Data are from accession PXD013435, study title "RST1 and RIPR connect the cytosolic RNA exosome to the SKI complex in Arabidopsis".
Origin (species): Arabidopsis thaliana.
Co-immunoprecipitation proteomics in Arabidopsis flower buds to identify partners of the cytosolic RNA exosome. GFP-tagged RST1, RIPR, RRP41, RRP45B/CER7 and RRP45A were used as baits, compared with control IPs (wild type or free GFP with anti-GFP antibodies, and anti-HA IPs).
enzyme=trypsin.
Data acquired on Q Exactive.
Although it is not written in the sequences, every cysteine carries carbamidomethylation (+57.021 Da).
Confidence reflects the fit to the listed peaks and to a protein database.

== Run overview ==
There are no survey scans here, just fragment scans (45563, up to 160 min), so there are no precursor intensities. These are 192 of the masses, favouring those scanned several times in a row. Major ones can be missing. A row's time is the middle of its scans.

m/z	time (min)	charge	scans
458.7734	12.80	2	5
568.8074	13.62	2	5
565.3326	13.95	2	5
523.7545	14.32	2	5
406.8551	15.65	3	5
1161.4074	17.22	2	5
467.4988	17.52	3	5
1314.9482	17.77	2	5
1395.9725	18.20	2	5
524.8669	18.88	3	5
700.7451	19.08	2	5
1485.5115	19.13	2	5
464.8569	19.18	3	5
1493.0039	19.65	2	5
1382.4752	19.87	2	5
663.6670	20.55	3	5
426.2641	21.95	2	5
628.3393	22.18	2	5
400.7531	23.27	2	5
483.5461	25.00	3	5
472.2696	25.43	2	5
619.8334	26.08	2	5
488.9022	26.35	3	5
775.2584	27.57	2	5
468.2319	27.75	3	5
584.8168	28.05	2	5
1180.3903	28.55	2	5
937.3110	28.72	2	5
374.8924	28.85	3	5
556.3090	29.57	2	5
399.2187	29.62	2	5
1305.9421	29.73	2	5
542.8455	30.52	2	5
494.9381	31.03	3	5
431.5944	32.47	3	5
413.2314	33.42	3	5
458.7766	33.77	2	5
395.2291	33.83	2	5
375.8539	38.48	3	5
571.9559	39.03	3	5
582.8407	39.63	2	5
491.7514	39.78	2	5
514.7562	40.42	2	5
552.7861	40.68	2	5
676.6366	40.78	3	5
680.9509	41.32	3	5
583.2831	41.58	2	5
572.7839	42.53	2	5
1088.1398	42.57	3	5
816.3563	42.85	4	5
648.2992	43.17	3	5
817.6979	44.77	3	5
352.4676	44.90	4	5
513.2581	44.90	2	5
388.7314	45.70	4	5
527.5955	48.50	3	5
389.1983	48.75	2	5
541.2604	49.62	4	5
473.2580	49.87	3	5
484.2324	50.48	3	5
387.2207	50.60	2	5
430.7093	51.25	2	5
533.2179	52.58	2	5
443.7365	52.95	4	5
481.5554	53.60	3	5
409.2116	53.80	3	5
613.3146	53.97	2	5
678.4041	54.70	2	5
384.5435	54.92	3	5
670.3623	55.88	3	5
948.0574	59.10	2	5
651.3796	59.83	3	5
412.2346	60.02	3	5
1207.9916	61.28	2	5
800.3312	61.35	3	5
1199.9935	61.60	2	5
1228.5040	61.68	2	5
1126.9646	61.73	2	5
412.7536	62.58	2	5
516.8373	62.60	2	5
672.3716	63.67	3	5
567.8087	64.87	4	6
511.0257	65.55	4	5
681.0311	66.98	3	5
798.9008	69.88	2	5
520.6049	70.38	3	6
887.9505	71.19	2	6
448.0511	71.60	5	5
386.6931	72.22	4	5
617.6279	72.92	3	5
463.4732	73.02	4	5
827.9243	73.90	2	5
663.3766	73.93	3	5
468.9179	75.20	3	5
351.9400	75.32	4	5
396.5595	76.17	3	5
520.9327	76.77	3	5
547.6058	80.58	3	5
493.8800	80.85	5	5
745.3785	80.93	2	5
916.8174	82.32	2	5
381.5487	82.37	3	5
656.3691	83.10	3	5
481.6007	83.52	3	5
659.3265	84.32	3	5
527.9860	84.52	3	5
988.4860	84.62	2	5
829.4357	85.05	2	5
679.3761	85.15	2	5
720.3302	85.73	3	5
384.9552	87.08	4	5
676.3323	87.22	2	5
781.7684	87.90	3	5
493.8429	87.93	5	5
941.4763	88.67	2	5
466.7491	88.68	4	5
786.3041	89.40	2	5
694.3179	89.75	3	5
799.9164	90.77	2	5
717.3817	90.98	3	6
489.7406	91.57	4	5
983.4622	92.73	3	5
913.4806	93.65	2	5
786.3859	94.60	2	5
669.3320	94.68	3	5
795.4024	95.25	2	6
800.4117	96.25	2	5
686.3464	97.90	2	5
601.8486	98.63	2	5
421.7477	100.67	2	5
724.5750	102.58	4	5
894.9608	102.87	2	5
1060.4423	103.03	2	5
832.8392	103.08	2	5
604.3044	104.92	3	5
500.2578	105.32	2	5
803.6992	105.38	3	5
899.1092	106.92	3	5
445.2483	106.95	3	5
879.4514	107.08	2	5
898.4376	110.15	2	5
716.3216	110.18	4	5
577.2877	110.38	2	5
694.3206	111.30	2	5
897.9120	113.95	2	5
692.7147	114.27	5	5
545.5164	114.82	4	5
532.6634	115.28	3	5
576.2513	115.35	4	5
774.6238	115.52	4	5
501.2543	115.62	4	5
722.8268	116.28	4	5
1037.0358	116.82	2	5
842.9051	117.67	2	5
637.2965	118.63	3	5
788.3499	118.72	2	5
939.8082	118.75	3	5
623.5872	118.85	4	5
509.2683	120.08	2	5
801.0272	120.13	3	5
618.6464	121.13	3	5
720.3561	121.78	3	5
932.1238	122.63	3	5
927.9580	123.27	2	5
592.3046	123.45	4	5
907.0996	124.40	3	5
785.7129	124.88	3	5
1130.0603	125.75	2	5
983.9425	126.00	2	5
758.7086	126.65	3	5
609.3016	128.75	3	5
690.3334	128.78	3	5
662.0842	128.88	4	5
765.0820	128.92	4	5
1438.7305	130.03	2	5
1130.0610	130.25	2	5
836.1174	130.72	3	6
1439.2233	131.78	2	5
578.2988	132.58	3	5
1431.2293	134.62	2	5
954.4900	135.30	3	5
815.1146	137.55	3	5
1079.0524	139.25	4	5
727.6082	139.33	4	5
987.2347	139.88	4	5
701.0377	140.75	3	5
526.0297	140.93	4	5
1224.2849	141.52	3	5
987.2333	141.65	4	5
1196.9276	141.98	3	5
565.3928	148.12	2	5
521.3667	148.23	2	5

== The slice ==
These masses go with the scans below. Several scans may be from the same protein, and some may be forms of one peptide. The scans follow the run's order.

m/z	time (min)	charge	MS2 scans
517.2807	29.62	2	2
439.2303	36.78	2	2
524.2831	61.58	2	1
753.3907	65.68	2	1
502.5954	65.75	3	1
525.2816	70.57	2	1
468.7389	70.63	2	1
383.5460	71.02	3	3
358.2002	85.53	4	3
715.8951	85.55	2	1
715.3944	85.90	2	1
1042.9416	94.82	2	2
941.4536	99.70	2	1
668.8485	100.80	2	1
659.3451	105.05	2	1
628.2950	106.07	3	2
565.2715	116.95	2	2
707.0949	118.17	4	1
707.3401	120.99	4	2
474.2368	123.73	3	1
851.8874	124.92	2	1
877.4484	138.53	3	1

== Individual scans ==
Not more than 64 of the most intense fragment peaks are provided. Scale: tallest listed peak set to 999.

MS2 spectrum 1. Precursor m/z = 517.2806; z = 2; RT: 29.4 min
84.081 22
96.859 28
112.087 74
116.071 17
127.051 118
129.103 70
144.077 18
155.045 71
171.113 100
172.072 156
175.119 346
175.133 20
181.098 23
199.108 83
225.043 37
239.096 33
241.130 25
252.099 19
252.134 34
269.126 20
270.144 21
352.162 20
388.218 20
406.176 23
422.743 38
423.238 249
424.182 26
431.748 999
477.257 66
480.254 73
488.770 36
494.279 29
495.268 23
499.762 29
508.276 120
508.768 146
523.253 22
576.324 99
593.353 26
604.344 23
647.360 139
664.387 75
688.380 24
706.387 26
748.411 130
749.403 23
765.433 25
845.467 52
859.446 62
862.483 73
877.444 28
Ion assignments:
* 175.119 = y1 +R
* 494.279 = y3 +YR
* 593.353 = y4 +V
* 664.387 = y5 +A
* 765.433 = y6 +T
* 862.483 = y7 +P
* 431.748 = y7²⁺
* 488.770 = y8²⁺ +N
* 172.072 = b2 +GN
* 269.126 = b3 +P
* 859.446 = b8
* 477.257 = y3-NH3
* 576.324 = y4-NH3
* 647.360 = y5-NH3
* 748.411 = y6-NH3
* 845.467 = y7-NH3
* 422.743 = y7-H2O²⁺
* 423.238 = y7-NH3²⁺
* 480.254 = y8-NH3²⁺
* 155.045 = b2-NH3
* 252.099 = b3-NH3
* 352.162 = b4-H2O
* 424.182 = b5-NH3
* 523.253 = b6-NH3
* 144.077 = a2
* 241.130 = a3
* 508.276 = p-H2O²⁺
* 508.768 = p-NH3²⁺
* 171.113 = internal AV
* 181.098 = internal PT-H2O
* 199.108 = internal PT
* 252.134 = internal PTA-H2O
* 270.144 = internal PTA
* 688.380 = internal PTAVYR
* 112.087 = imm(R-NH3)
Assignment: GNPTAVYRR (confidence 99%)

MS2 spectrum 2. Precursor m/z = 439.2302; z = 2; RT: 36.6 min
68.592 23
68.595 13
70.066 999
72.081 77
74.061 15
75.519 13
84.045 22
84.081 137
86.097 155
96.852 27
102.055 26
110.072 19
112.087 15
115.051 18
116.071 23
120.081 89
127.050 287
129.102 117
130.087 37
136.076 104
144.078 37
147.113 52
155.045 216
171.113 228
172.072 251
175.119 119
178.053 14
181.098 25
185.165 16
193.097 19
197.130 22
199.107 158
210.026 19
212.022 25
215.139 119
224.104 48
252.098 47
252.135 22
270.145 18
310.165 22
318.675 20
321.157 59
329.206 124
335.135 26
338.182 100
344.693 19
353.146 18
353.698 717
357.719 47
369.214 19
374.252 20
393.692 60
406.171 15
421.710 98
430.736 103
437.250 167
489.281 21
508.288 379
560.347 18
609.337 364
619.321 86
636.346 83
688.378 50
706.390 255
Against scan 1, the neutral mass is about 156.10 Da lighter. Shared peaks include that scan's b2 and y1. Moved by the same mass: scan 1's y3 to 338.182 (y2 here), y4 to 437.250 (y3 here), y5 to 508.288 (y4 here), y6 to 609.337 (y5 here), y7 to 706.390 (y6 here).
Ion assignments:
* 175.119 = y1 +R
* 338.182 = y2 +Y
* 437.250 = y3 +V
* 508.288 = y4 +A
* 609.337 = y5 +T
* 706.390 = y6 +P
* 353.698 = y6²⁺
* 172.072 = b2 +GN
* 321.157 = y2-NH3
* 688.378 = y6-H2O
* 344.693 = y6-H2O²⁺
* 155.045 = b2-NH3
* 252.098 = b3-NH3
* 353.146 = b4-NH3
* 144.078 = a2
* 171.113 = internal AV
* 181.098 = internal PT-H2O
* 199.107 = internal PT
* 252.135 = internal PTA-H2O
* 270.145 = internal PTA
* 369.214 = internal PTAV
* 70.066 = imm(P)
* 72.081 = imm(V)
* 74.061 = imm(T)
* 112.087 = imm(R-NH3)
* 136.076 = imm(Y)
Assignment: GNPTAVYR (confidence 99%)

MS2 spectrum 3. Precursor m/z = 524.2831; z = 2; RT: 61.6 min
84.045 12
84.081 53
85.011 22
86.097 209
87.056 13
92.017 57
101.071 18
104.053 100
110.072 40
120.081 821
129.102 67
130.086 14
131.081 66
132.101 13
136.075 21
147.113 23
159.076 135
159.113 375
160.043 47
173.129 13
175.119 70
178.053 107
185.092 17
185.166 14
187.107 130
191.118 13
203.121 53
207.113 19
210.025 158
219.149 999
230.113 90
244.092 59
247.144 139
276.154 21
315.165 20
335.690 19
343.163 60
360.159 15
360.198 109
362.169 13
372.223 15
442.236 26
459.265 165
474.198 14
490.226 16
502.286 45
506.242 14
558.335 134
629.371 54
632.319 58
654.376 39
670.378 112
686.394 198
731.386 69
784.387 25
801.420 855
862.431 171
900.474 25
Ion assignments:
* 175.119 = y1 +R
* 360.198 = y3 +GQ
* 459.265 = y4 +V
* 558.335 = y5 +V
* 629.371 = y6 +A
* 686.394 = y7 +G
* 801.420 = y8 +N(+0.98)
* 247.144 = b2 +FV
* 362.169 = b3 +N(+0.98)
* 490.226 = b5 +GA
* 442.236 = y4-NH3
* 784.387 = y8-NH3
* 219.149 = a2
* 244.092 = internal N(+0.98)GA
* 343.163 = internal VN(+0.98)GA
* 84.045 = imm(Q-NH3)
* 101.071 = imm(Q)
* 120.081 = imm(F)
Assignment: FVN(+0.98)GAVVGQR (confidence 99%)

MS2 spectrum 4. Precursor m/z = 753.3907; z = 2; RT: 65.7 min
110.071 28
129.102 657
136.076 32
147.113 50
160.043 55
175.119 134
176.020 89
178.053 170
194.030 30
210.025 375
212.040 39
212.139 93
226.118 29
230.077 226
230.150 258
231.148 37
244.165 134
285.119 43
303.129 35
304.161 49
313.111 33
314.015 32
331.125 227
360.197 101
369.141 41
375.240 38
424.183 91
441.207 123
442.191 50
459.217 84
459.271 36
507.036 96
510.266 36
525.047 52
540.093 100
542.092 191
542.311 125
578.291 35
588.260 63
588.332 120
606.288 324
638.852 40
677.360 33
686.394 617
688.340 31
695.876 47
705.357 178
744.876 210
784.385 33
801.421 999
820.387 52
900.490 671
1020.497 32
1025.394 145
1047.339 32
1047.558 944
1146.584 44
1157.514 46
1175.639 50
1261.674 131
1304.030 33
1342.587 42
Compared with scan 3, this peptide measures about 458.22 Da heavier. Recurring here: that scan's y1, y3, y4, y7 and y8. Shifted by that mass: scan 3's b2 to 705.357 (b6 here), b3 to 820.387 (b7 here).
Ion assignments:
* 175.119 = y1 +R
* 360.197 = y3 +GQ
* 459.271 = y4 +V
* 686.394 = y7 +GAV
* 801.421 = y8 +N(+0.98)
* 900.490 = y9 +V
* 1047.558 = y10 +F
* 588.332 = y11²⁺ +K
* 638.852 = y12²⁺ +T
* 695.876 = y13²⁺ +N
* 230.077 = b2 +DN
* 331.125 = b3 +T
* 459.217 = b4 +K
* 606.288 = b5 +F
* 705.357 = b6 +V
* 820.387 = b7 +N(+0.98)
* 1146.584 = b11
* 313.111 = b3-H2O
* 441.207 = b4-H2O
* 442.191 = b4-NH3
* 303.129 = a3
* 578.291 = a5
* 677.360 = a6
* 744.876 = p-NH3²⁺
* 212.139 = internal TK-H2O
* 230.150 = internal TK
* 375.240 = internal KFV
Assignment: DNTKFVN(+0.98)GAVVGQR (confidence 99%)

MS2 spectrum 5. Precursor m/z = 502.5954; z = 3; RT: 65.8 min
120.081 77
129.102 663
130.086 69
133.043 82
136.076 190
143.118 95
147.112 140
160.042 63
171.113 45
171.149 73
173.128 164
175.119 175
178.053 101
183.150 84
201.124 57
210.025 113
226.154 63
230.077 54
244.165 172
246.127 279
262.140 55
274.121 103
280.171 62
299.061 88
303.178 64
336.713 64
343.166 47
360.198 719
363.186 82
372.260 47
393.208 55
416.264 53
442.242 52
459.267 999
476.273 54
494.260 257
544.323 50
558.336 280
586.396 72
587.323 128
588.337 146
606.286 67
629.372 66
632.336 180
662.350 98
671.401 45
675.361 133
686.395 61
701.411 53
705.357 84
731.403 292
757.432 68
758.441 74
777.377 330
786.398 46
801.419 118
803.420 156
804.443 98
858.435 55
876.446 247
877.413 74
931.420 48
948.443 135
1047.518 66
The same neutral mass as scan 4, in a different charge state and at about the same time. Recurring here: scan 4's b5, b6, y1, y3, y4, y7, y8 and y11²⁺.
Ion assignments:
* 175.119 = y1 +R
* 303.178 = y2 +Q
* 360.198 = y3 +G
* 459.267 = y4 +V
* 558.336 = y5 +V
* 629.372 = y6 +A
* 686.395 = y7 +G
* 801.419 = y8 +N(+0.98)
* 588.337 = y11²⁺ +KFV
* 230.077 = b2 +DN
* 606.286 = b5 +TKF
* 705.357 = b6 +V
* 877.413 = b8 +N(+0.98)G
* 948.443 = b9 +A
* 1047.518 = b10 +V
* 442.242 = y4-NH3
* 931.420 = b9-NH3
* 120.081 = imm(F)
Assignment: DNTKFVN(+0.98)GAVVGQR (confidence 99%)

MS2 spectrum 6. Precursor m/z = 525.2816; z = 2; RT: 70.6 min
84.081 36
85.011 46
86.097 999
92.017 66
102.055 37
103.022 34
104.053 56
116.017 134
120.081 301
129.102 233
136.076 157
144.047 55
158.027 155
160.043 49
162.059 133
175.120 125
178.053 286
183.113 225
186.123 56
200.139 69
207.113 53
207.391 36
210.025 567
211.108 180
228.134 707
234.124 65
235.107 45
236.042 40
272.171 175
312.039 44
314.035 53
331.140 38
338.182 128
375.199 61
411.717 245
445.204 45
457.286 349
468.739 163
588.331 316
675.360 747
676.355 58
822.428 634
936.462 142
Ion assignments:
* 175.120 = y1 +R
* 272.171 = y2 +P
* 457.286 = y4 +GK
* 588.331 = y5 +M
* 675.360 = y6 +S
* 338.182 = y6²⁺
* 822.428 = y7 +F
* 411.717 = y7²⁺
* 936.462 = y8 +N
* 468.739 = y8²⁺
* 228.134 = b2 +LN
* 375.199 = b3 +F
* 211.108 = b2-NH3
* 445.204 = b4-NH3
* 200.139 = a2
* 186.123 = internal GK
* 207.113 = internal FS-CO
* 235.107 = internal FS
* 84.081 = imm(K-NH3)
* 86.097 = imm(L/I)
* 104.053 = imm(M)
* 120.081 = imm(F)
Assignment: LNFSMGKPR (confidence 99%)

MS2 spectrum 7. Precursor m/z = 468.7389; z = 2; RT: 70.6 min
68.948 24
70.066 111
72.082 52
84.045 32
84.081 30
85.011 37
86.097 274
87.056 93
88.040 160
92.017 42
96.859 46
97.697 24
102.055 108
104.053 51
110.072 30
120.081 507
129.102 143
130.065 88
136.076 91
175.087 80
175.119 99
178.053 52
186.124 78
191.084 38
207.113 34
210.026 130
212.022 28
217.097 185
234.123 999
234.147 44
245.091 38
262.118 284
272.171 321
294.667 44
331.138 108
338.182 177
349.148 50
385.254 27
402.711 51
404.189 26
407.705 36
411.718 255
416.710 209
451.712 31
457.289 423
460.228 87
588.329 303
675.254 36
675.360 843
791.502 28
Compared with scan 6, the neutral mass is about 113.09 Da lighter. Shared peaks include scan 6's y1, y2, y4, y5, y6, y6²⁺ and y7²⁺. Moved by the same mass: that scan's b3 to 262.118 (b2 here).
Ion assignments:
* 175.119 = y1 +R
* 272.171 = y2 +P
* 457.289 = y4 +GK
* 588.329 = y5 +M
* 294.667 = y5²⁺
* 675.360 = y6 +S
* 338.182 = y6²⁺
* 411.718 = y7²⁺ +F
* 262.118 = b2 +NF
* 349.148 = b3 +S
* 402.711 = y7-H2O²⁺
* 245.091 = b2-NH3
* 331.138 = b3-H2O
* 87.056 = a1
* 234.123 = a2
* 460.228 = p-NH3²⁺
* 186.124 = internal GK
* 70.066 = imm(P)
* 84.081 = imm(K-NH3)
* 104.053 = imm(M)
* 120.081 = imm(F)
Assignment: NFSMGKPR (confidence 99%)

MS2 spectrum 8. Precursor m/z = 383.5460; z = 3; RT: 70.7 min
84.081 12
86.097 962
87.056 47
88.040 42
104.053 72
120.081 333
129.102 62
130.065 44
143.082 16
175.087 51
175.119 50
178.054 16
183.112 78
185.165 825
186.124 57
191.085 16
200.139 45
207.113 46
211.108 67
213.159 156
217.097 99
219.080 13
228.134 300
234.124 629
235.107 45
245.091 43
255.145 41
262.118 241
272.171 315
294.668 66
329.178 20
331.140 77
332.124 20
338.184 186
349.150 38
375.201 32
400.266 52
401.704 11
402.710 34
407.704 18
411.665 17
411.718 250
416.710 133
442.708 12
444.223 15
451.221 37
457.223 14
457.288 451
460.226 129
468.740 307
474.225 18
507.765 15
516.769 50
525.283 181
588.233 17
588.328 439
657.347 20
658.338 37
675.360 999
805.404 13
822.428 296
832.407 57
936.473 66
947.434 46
Compared with scan 6, this peptide measures about 99.07 Da heavier. Shared peaks include that scan's y4, y5, y6, y6²⁺, y7, y7²⁺, y8 and y8²⁺.
Ion assignments:
* 175.119 = y1 +R
* 272.171 = y2 +P
* 400.266 = y3 +K
* 457.288 = y4 +G
* 588.328 = y5 +M
* 294.668 = y5²⁺
* 675.360 = y6 +S
* 338.184 = y6²⁺
* 822.428 = y7 +F
* 411.718 = y7²⁺
* 936.473 = y8 +N
* 468.740 = y8²⁺
* 525.283 = y9²⁺ +L
* 213.159 = b2 +VL
* 255.145 = y2-NH3
* 657.347 = y6-H2O
* 658.338 = y6-NH3
* 329.178 = y6-H2O²⁺
* 805.404 = y7-NH3
* 402.710 = y7-H2O²⁺
* 460.226 = y8-NH3²⁺
* 516.769 = y9-NH3²⁺
* 185.165 = a2
* 186.124 = internal GK
* 191.085 = internal SM-CO
* 200.139 = internal LN-CO
* 207.113 = internal FS-CO
* 217.097 = internal FS-H2O
* 219.080 = internal SM
* 228.134 = internal LN
* 234.124 = internal NF-CO
* 235.107 = internal FS
* 262.118 = internal NF
* 331.140 = internal NFS-H2O
* 349.150 = internal NFS
* 375.201 = internal LNF
* 84.081 = imm(K-NH3)
* 86.097 = imm(L/I)
* 87.056 = imm(N)
* 104.053 = imm(M)
* 120.081 = imm(F)
Assignment: VLNFSMGKPR (confidence 99%)

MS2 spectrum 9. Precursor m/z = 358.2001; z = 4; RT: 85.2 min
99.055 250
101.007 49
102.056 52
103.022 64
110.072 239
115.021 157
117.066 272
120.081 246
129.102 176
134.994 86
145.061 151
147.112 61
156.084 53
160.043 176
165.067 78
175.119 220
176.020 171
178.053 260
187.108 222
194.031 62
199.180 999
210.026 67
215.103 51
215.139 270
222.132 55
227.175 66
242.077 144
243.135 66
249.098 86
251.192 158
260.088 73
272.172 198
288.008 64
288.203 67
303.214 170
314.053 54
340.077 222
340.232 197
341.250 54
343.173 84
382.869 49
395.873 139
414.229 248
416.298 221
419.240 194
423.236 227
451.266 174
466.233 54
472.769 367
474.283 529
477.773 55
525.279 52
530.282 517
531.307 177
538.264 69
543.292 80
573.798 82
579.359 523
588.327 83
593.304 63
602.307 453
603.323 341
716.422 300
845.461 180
Ion assignments:
* 147.112 = y1 +K
* 303.214 = y2 +R
* 416.298 = y3 +I
* 579.359 = y4 +Y
* 716.422 = y5 +H
* 845.461 = y6 +E
* 423.236 = y6²⁺
* 472.769 = y7²⁺ +V
* 530.282 = y8²⁺ +D
* 573.798 = y9²⁺ +S
* 382.869 = y9³⁺
* 602.307 = y10²⁺ +G
* 227.175 = b2 +LI
* 129.102 = y1-H2O
* 414.229 = y6-H2O²⁺
* 593.304 = y10-H2O²⁺
* 199.180 = a2
* 117.066 = internal GS-CO
* 145.061 = internal GS
* 187.108 = internal DV-CO
* 215.103 = internal DV
* 242.077 = internal GSD-H2O
* 260.088 = internal GSD
* 102.056 = imm(E)
* 110.072 = imm(H)
Assignment: LIGSDVEHYIRK (confidence 99%)

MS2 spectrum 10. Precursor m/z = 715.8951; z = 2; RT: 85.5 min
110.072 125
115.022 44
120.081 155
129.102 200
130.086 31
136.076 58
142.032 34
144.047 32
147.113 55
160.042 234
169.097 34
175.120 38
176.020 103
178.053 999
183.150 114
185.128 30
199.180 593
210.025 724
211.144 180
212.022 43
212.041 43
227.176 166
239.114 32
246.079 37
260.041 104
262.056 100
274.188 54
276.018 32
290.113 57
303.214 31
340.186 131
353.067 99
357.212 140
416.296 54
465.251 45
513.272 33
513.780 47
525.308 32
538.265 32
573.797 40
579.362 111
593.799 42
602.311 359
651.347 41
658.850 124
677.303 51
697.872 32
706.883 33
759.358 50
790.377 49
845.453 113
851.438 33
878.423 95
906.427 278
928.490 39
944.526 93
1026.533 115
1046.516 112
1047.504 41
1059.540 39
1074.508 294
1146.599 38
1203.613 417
Ion assignments:
* 147.113 = y1 +K
* 303.214 = y2 +R
* 416.296 = y3 +I
* 579.362 = y4 +Y
* 845.453 = y6 +EH
* 944.526 = y7 +V
* 1146.599 = y9 +SD
* 573.797 = y9²⁺
* 1203.613 = y10 +G
* 602.311 = y10²⁺
* 658.850 = y11²⁺ +I
* 227.176 = b2 +LI
* 851.438 = b8
* 129.102 = y1-H2O
* 130.086 = y1-NH3
* 593.799 = y10-NH3²⁺
* 199.180 = a2
* 706.883 = p-NH3²⁺
* 110.072 = imm(H)
* 136.076 = imm(Y)
Assignment: LIGSDVEHYIRK as its M+1 isotope (confidence 99%)

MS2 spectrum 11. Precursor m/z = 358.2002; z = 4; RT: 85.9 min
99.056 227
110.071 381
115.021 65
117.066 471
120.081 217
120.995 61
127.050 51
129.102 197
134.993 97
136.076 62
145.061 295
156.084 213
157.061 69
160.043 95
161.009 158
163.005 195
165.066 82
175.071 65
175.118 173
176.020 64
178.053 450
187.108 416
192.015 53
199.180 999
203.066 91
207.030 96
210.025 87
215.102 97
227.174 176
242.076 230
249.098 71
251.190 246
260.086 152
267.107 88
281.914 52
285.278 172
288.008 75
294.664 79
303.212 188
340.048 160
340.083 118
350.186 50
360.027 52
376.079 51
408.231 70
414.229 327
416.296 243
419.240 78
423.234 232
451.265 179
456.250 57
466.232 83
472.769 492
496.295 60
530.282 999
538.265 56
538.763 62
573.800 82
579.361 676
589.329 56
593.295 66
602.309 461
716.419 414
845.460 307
Same precursor as scan 9. Shared peaks include scan 9's y4, y5, y6, y6²⁺, y7²⁺, y8²⁺, y9²⁺ and y10²⁺.
Ion assignments:
* 303.212 = y2 +RK
* 416.296 = y3 +I
* 579.361 = y4 +Y
* 716.419 = y5 +H
* 845.460 = y6 +E
* 423.234 = y6²⁺
* 472.769 = y7²⁺ +V
* 530.282 = y8²⁺ +D
* 573.800 = y9²⁺ +S
* 602.309 = y10²⁺ +G
* 227.174 = b2 +LI
* 129.102 = y1-H2O
* 414.229 = y6-H2O²⁺
* 199.180 = a2
* 117.066 = internal GS-CO
* 127.050 = internal GS-H2O
* 145.061 = internal GS
* 175.071 = internal SD-CO
* 187.108 = internal DV-CO
* 203.066 = internal SD
* 215.102 = internal DV
* 242.076 = internal GSD-H2O
* 249.098 = internal EH-H2O
* 260.086 = internal GSD
* 267.107 = internal EH
* 110.071 = imm(H)
* 136.076 = imm(Y)
Assignment: LIGSDVEHYIRK (confidence 99%)

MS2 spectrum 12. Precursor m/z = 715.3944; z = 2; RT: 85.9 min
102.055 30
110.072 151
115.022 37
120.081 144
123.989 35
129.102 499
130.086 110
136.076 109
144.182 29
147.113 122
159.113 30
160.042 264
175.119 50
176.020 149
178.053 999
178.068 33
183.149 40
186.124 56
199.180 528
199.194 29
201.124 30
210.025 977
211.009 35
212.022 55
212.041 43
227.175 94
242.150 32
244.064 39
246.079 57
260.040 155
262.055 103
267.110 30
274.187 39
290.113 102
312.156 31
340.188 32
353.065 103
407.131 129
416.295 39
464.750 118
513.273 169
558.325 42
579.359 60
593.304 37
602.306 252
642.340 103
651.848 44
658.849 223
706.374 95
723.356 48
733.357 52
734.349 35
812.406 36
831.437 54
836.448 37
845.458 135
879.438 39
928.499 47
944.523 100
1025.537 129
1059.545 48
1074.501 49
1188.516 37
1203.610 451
The same neutral mass as scan 11, at another charge and at about the same time. Recurring here: scan 11's b2, y3, y4, y6 and y10²⁺.
Ion assignments:
* 147.113 = y1 +K
* 416.295 = y3 +IR
* 579.359 = y4 +Y
* 845.458 = y6 +EH
* 944.523 = y7 +V
* 1059.545 = y8 +D
* 1203.610 = y10 +GS
* 602.306 = y10²⁺
* 658.849 = y11²⁺ +I
* 227.175 = b2 +LI
* 642.340 = b11²⁺
* 129.102 = y1-H2O
* 130.086 = y1-NH3
* 593.304 = y10-H2O²⁺
* 199.180 = a2
* 706.374 = p-H2O²⁺
* 102.055 = imm(E)
* 110.072 = imm(H)
* 136.076 = imm(Y)
Assignment: LIGSDVEHYIRK (confidence 99%)

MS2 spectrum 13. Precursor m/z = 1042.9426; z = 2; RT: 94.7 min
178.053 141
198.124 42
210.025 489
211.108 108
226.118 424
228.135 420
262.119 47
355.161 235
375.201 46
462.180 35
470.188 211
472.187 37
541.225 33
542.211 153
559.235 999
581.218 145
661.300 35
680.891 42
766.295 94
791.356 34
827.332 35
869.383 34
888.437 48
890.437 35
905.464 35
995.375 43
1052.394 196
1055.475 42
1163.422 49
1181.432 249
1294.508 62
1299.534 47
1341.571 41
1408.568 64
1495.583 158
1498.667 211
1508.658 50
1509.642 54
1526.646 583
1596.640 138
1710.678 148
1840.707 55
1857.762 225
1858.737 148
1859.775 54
Ion assignments:
* 462.180 = y4
* 559.235 = y5 +P
* 995.375 = y10
* 1052.394 = y11 +G
* 1181.432 = y12 +E
* 1294.508 = y13 +I
* 1408.568 = y14 +N
* 1495.583 = y15 +S
* 1596.640 = y16 +T
* 1710.678 = y17 +N
* 1857.762 = y18 +F
* 228.135 = b2 +VQ
* 375.201 = b3 +F
* 791.356 = b7
* 1341.571 = b13
* 1526.646 = b15 +GQ
* 541.225 = y5-H2O
* 542.211 = y5-NH3
* 1163.422 = y12-H2O
* 1840.707 = y18-NH3
* 211.108 = b2-NH3
* 1508.658 = b15-H2O
* 1509.642 = b15-NH3
* 198.124 = internal QP-CO
* 226.118 = internal QP
* 262.119 = internal FN
* 355.161 = internal PQE
* 470.188 = internal PQED
Assignment: VQFNTSNIEGGGDGQPQEDA + a sodium ion in place of a proton (+21.982 Da) (site open) (confidence 90%)

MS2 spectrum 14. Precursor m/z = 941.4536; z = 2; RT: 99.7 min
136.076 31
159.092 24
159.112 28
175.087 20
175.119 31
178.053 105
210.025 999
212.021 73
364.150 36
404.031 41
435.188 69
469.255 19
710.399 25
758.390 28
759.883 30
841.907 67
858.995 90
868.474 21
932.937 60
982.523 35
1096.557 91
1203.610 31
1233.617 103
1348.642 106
Ion assignments:
* 175.119 = y1 +R
* 469.255 = y3 +FF
* 710.399 = y6 +GAL
* 868.474 = y8 +GT
* 982.523 = y9 +N
* 1096.557 = y10 +N
* 1233.617 = y11 +H
* 1348.642 = y12 +D
* 759.883 = y14²⁺ +AV
* 364.150 = b3 +AEY
* 435.188 = b4 +A
* 932.937 = p-NH3²⁺
* 136.076 = imm(Y)
Assignment: AEYAVDHNNGTGALFFR (confidence 90%)

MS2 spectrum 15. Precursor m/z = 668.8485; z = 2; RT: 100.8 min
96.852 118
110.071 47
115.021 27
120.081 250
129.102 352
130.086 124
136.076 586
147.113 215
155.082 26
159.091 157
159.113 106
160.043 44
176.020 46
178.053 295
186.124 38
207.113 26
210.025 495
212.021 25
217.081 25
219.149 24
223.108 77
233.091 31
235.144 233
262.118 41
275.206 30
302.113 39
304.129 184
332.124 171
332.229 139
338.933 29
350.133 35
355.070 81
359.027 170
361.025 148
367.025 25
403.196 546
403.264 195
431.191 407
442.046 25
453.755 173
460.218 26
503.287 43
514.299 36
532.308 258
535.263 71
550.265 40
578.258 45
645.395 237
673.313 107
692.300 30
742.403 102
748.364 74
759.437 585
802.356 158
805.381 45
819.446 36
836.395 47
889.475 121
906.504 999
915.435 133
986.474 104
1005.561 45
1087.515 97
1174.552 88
Ion assignments:
* 147.113 = y1 +K
* 275.206 = y2 +K
* 332.229 = y3 +G
* 403.264 = y4 +A
* 532.308 = y5 +E
* 645.395 = y6 +I
* 759.437 = y7 +N
* 906.504 = y8 +F
* 453.755 = y8²⁺
* 1005.561 = y9 +V
* 503.287 = y9²⁺
* 332.124 = b3 +(-17.03)-QGY
* 431.191 = b4 +V
* 578.258 = b5 +F
* 692.300 = b6 +N
* 805.381 = b7 +I
* 129.102 = y1-H2O
* 130.086 = y1-NH3
* 514.299 = y5-H2O
* 742.403 = y7-NH3
* 889.475 = y8-NH3
* 304.129 = a3
* 403.196 = a4
* 550.265 = a5
* 186.124 = internal GK
* 262.118 = internal FN
* 120.081 = imm(F)
* 136.076 = imm(Y)
Assignment: (-17.03)-QGYVFNIEAGKK (confidence 99%)

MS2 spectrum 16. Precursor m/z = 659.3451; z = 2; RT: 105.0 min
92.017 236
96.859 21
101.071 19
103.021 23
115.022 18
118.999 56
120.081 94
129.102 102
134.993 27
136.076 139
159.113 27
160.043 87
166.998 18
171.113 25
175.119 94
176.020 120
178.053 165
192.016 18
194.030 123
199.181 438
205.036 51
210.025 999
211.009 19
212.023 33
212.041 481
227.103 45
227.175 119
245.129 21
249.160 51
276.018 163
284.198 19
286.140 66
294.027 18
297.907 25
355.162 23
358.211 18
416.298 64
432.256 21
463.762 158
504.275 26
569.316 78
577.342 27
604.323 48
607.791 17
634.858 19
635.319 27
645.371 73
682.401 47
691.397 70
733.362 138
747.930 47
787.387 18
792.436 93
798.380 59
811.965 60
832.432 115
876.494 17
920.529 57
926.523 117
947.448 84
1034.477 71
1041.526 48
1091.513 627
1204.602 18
Compared with scan 9, this peptide measures about 112.10 Da lighter. The peaks in common include scan 9's b2. Shifted by that mass: that scan's y5 to 604.323 (y4 here), y6 to 733.362 (y5 here).
Ion assignments:
* 175.119 = y1 +R
* 604.323 = y4 +H(+15.99)YI
* 733.362 = y5 +E
* 832.432 = y6 +V
* 947.448 = y7 +D
* 1034.477 = y8 +S
* 1091.513 = y9 +G
* 1204.602 = y10 +I
* 227.175 = b2 +LI
* 284.198 = b3 +G
* 199.181 = a2
* 136.076 = imm(Y)
Assignment: LIGSDVEH(+15.99)YIR (confidence 70%)

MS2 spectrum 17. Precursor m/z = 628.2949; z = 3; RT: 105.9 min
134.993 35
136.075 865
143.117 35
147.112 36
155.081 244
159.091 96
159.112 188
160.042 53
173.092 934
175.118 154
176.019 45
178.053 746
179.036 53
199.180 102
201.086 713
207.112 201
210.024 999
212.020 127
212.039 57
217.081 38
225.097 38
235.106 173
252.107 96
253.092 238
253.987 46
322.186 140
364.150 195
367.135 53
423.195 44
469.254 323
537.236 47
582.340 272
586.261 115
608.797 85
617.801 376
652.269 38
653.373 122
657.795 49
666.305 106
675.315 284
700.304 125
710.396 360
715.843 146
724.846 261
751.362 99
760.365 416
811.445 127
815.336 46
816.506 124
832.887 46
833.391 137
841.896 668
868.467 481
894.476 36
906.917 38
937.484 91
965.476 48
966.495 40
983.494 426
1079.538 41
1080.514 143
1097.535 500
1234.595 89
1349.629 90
Against scan 14, the neutral mass is about 0.97 Da heavier. Recurring here: scan 14's b3, y1, y3, y6 and y8. Shifted by that mass, divided by the ion's charge: that scan's y9 to 983.494, y10 to 1097.535, y11 to 1234.595, y12 to 1349.629, y14²⁺ to 760.365.
Ion assignments:
* 175.118 = y1 +R
* 322.186 = y2 +F
* 469.254 = y3 +F
* 582.340 = y4 +L
* 653.373 = y5 +A
* 710.396 = y6 +G
* 811.445 = y7 +T
* 868.467 = y8 +G
* 983.494 = y9 +N(+0.98)
* 1097.535 = y10 +N
* 1234.595 = y11 +H
* 617.801 = y11²⁺
* 1349.629 = y12 +D
* 675.315 = y12²⁺
* 724.846 = y13²⁺ +V
* 760.365 = y14²⁺ +A
* 841.896 = y15²⁺ +Y
* 201.086 = b2 +AE
* 364.150 = b3 +Y
* 965.476 = y9-H2O
* 1080.514 = y10-NH3
* 608.797 = y11-H2O²⁺
* 666.305 = y12-H2O²⁺
* 715.843 = y13-H2O²⁺
* 751.362 = y14-H2O²⁺
* 832.887 = y15-H2O²⁺
* 833.391 = y15-NH3²⁺
* 173.092 = a2
* 207.112 = internal YA-CO
* 225.097 = internal DH-CO
* 235.106 = internal YA
* 252.107 = internal HN
* 253.092 = internal DH
* 367.135 = internal DHN
* 423.195 = internal AVDH
* 136.075 = imm(Y)
Assignment: AEYAVDHNN(+0.98)GTGALFFR (confidence 98%)

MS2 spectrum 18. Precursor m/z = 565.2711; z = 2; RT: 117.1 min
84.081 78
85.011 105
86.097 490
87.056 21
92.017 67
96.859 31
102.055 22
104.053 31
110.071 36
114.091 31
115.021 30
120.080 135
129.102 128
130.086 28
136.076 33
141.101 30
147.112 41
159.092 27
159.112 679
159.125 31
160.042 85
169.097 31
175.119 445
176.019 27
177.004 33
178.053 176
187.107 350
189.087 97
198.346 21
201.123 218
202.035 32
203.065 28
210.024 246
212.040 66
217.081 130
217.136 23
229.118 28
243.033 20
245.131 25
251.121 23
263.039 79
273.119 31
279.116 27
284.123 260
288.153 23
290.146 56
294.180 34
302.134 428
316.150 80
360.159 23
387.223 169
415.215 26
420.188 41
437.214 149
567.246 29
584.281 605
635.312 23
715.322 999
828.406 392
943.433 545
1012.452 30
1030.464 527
Ion assignments:
* 175.119 = y1 +R
* 290.146 = y2 +D
* 437.214 = y3 +F
* 584.281 = y4 +F
* 715.322 = y5 +M
* 828.406 = y6 +I
* 943.433 = y7 +D
* 1030.464 = y8 +S
* 187.107 = b2 +VS
* 302.134 = b3 +D
* 415.215 = b4 +I
* 273.119 = y2-NH3
* 420.188 = y3-NH3
* 1012.452 = y8-H2O
* 169.097 = b2-H2O
* 284.123 = b3-H2O
* 159.112 = a2
* 387.223 = a4
* 201.123 = internal DI-CO
* 203.065 = internal SD
* 217.136 = internal IM-CO
* 229.118 = internal DI
* 245.131 = internal IM
* 251.121 = internal MF-CO
* 279.116 = internal MF
* 316.150 = internal SDI
* 360.159 = internal DIM
* 86.097 = imm(L/I)
* 104.053 = imm(M)
* 120.080 = imm(F)
Assignment: VSDIMFFDR (confidence 99%)

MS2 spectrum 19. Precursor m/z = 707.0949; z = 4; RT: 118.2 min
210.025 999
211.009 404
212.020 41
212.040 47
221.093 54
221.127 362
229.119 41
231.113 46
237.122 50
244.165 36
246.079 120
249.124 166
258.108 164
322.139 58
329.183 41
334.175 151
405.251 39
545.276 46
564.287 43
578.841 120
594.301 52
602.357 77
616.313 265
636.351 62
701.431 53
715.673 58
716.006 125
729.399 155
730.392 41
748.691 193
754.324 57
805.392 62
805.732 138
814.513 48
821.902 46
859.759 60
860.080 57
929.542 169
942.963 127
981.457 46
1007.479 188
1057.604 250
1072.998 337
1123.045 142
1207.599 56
Ion assignments:
* 545.276 = y5
* 616.313 = y6 +A
* 729.399 = y7 +I
* 821.902 = y15²⁺
* 942.963 = y17²⁺ +EI
* 1007.479 = y18²⁺ +E
* 1072.998 = y19²⁺ +M
* 715.673 = y19³⁺
* 748.691 = y20³⁺ +V
* 1207.599 = y22²⁺ +GL
* 805.392 = y22³⁺
* 859.759 = y23³⁺ +Y
* 249.124 = b2 +FT
* 231.113 = b2-H2O
* 564.287 = b5-H2O
* 221.127 = a2
* 322.139 = internal TYG
* 334.175 = internal YGL
* 716.006 = y19³⁺ iso1
* 805.732 = y22³⁺ iso1
Assignment: FTYGLVMEEITTRDESSHIAANGQR (confidence 90%)

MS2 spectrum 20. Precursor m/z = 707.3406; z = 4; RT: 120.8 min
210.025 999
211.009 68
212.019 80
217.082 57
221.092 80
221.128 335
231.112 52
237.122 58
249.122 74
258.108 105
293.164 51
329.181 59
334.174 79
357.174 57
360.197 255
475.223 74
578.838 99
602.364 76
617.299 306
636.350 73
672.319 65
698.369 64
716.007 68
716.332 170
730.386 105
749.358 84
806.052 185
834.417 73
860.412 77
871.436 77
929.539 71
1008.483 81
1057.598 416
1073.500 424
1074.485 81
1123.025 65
Relative to scan 19, the neutral mass is about 0.98 Da heavier. The peaks in common include that scan's b2. Moved by the same mass, divided by the ion's charge: scan 19's y6 to 617.299, y7 to 730.386, y19²⁺ to 1073.500, y19³⁺ to 716.007.
Ion assignments:
* 360.197 = y3 +GQR
* 475.223 = y4 +N(+0.98)
* 617.299 = y6 +AA
* 730.386 = y7 +I
* 672.319 = y18³⁺
* 1073.500 = y19²⁺ +M
* 716.007 = y19³⁺
* 1123.025 = y20²⁺ +V
* 249.122 = b2 +FT
* 231.112 = b2-H2O
* 221.128 = a2
* 258.108 = internal AAN(+0.98)
* 334.174 = internal YGL
Assignment: FTYGLVMEEITTRDESSHIAAN(+0.98)GQR (confidence 90%)

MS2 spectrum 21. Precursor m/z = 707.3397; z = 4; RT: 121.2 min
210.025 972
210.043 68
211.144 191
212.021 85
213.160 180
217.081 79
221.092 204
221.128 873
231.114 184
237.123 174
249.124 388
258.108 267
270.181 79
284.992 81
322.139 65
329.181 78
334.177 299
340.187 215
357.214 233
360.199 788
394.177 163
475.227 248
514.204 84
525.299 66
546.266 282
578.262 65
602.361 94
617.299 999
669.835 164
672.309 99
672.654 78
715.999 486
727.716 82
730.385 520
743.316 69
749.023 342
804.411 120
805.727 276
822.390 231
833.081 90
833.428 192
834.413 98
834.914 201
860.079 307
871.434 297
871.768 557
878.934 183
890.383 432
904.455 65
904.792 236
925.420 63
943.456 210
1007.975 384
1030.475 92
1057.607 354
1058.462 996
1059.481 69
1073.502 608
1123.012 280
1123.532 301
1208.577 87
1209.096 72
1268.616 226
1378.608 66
Same precursor as scan 20 and at about the same time. The peaks in common include that scan's b2, y3, y4, y6, y7, y19²⁺ and y19³⁺.
Ion assignments:
* 360.199 = y3 +GQR
* 475.227 = y4 +N(+0.98)
* 546.266 = y5 +A
* 617.299 = y6 +A
* 730.385 = y7 +I
* 822.390 = y15²⁺
* 878.934 = y16²⁺ +I
* 943.456 = y17²⁺ +E
* 1007.975 = y18²⁺ +E
* 1073.502 = y19²⁺ +M
* 715.999 = y19³⁺
* 749.023 = y20³⁺ +V
* 805.727 = y22³⁺ +GL
* 860.079 = y23³⁺ +Y
* 249.124 = b2 +FT
* 231.114 = b2-H2O
* 394.177 = b3-H2O
* 221.128 = a2
* 213.160 = internal LV
* 217.081 = internal ES
* 221.092 = internal YG
* 258.108 = internal AAN(+0.98)
* 270.181 = internal GLV
* 322.139 = internal TYG
* 334.177 = internal YGL
Assignment: FTYGLVMEEITTRDESSHIAAN(+0.98)GQR (confidence 99%)

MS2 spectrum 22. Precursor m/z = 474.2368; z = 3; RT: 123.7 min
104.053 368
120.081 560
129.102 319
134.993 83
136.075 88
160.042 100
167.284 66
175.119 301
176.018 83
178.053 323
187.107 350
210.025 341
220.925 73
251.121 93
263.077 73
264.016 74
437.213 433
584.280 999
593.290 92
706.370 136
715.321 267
Compared with scan 18, the neutral mass is about 291.16 Da heavier. Recurring here: scan 18's y1, y3, y4 and y5. Moved by the same mass: scan 18's b3 to 593.290 (b5 here), b4 to 706.370 (b6 here).
Ion assignments:
* 175.119 = y1 +R
* 437.213 = y3 +FD
* 584.280 = y4 +F
* 715.321 = y5 +M
* 593.290 = b5
* 706.370 = b6 +I
* 187.107 = internal VS
* 104.053 = imm(M)
* 120.081 = imm(F)
* 136.075 = imm(Y)
Assignment: YKVSDIMFFDR (confidence 99%)

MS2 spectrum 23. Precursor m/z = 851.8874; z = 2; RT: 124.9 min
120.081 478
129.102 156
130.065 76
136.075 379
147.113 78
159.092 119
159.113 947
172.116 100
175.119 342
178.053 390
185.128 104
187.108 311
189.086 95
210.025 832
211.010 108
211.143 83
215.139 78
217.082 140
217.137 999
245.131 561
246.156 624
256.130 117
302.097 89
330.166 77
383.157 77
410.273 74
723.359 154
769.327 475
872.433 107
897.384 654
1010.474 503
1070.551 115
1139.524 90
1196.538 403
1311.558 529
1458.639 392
Ion assignments:
* 175.119 = y1 +R
* 246.156 = y2 +A
* 769.327 = y6
* 897.384 = y7 +Q
* 1010.474 = y8 +I
* 1139.524 = y9 +E
* 1196.538 = y10 +G
* 1311.558 = y11 +D
* 1458.639 = y12 +F
* 245.131 = b2 +ML
* 217.137 = a2
* 302.097 = internal DGE
* 120.081 = imm(F)
* 136.075 = imm(Y)
Assignment: MLFDGEIQYNMDAR (confidence 90%)

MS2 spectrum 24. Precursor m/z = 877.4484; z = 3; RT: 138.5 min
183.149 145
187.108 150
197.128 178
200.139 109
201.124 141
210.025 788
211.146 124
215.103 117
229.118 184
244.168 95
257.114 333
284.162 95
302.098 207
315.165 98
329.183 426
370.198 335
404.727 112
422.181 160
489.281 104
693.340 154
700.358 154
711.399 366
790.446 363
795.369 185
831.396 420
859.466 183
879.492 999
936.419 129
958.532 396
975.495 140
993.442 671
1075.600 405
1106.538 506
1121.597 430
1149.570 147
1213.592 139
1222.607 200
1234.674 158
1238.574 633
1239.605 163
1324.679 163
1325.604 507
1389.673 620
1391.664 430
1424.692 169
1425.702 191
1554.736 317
Ion assignments:
* 975.495 = y8
* 1106.538 = y9 +M
* 1391.664 = y12 +GEV
* 1554.736 = y13 +Y
* 711.399 = b6
* 404.727 = b7²⁺ +P
* 879.492 = b8 +A
* 1075.600 = b10 +PV
* 1149.570 = b20²⁺
* 1213.592 = b21²⁺ +Q
* 187.108 = y2-NH3
* 315.165 = y3-NH3
* 215.103 = y4-H2O²⁺
* 790.446 = b7-H2O
* 958.532 = b9-H2O
Assignment: ARPCLLPAPVYGEVMQMLRDQGK as its M+1 isotope (confidence 90%)

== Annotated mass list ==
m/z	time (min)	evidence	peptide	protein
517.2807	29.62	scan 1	GNPTAVYRR	TOC75-3
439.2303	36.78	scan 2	GNPTAVYR	TOC75-3
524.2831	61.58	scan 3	FVN(+0.98)GAVVGQR	TOC75-3
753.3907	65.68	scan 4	DNTKFVN(+0.98)GAVVGQR	TOC75-3
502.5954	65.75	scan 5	DNTKFVN(+0.98)GAVVGQR	TOC75-3
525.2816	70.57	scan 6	LNFSMGKPR	ndhM
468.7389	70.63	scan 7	NFSMGKPR	ndhM
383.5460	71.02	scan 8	VLNFSMGKPR	ndhM
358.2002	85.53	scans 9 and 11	LIGSDVEHYIRK	ndhM
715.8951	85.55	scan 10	LIGSDVEHYIRK as its M+1 isotope	ndhM
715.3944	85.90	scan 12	LIGSDVEHYIRK	ndhM
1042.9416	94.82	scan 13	VQFNTSNIEGGGDGQPQEDA, carrying a sodium ion in place of a proton (+21.982 Da) at an undetermined site	ndhM
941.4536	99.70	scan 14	AEYAVDHNNGTGALFFR	TOC75-3
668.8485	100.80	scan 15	(-17.03)-QGYVFNIEAGKK	TOC75-3
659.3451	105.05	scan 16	LIGSDVEH(+15.99)YIR (uncertain)	ndhM, if the peptide is right
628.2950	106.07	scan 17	AEYAVDHNN(+0.98)GTGALFFR	TOC75-3
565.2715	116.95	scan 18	VSDIMFFDR	TOC75-3
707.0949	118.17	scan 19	FTYGLVMEEITTRDESSHIAANGQR	TOC75-3
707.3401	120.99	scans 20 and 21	FTYGLVMEEITTRDESSHIAAN(+0.98)GQR	TOC75-3
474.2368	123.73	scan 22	YKVSDIMFFDR	TOC75-3
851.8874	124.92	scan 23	MLFDGEIQYNMDAR	ndhM
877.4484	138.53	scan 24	ARPCLLPAPVYGEVMQMLRDQGK as its M+1 isotope	TOC75-3

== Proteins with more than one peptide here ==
- Scans 1, 2, 3, 4, 5, 14, 15, 17, 18, 19, 20, 21, 22 and 24: 10 peptides of Protein TOC75-3, chloroplastic (TOC75-3, Q9STE8). These scans cover residues 170-180, 297-319, 400-411, 579-603, 637-650, 771-779 and 797-813 of its 818 residues.
- Scans 6, 7, 8, 9, 10, 11, 12, 13 and 23: 6 peptides of NAD(P)H-quinone oxidoreductase subunit M, chloroplastic (ndhM, Q2V2S7). These scans cover residues 162-217 of its 217 residues. Scan 16 may belong here too.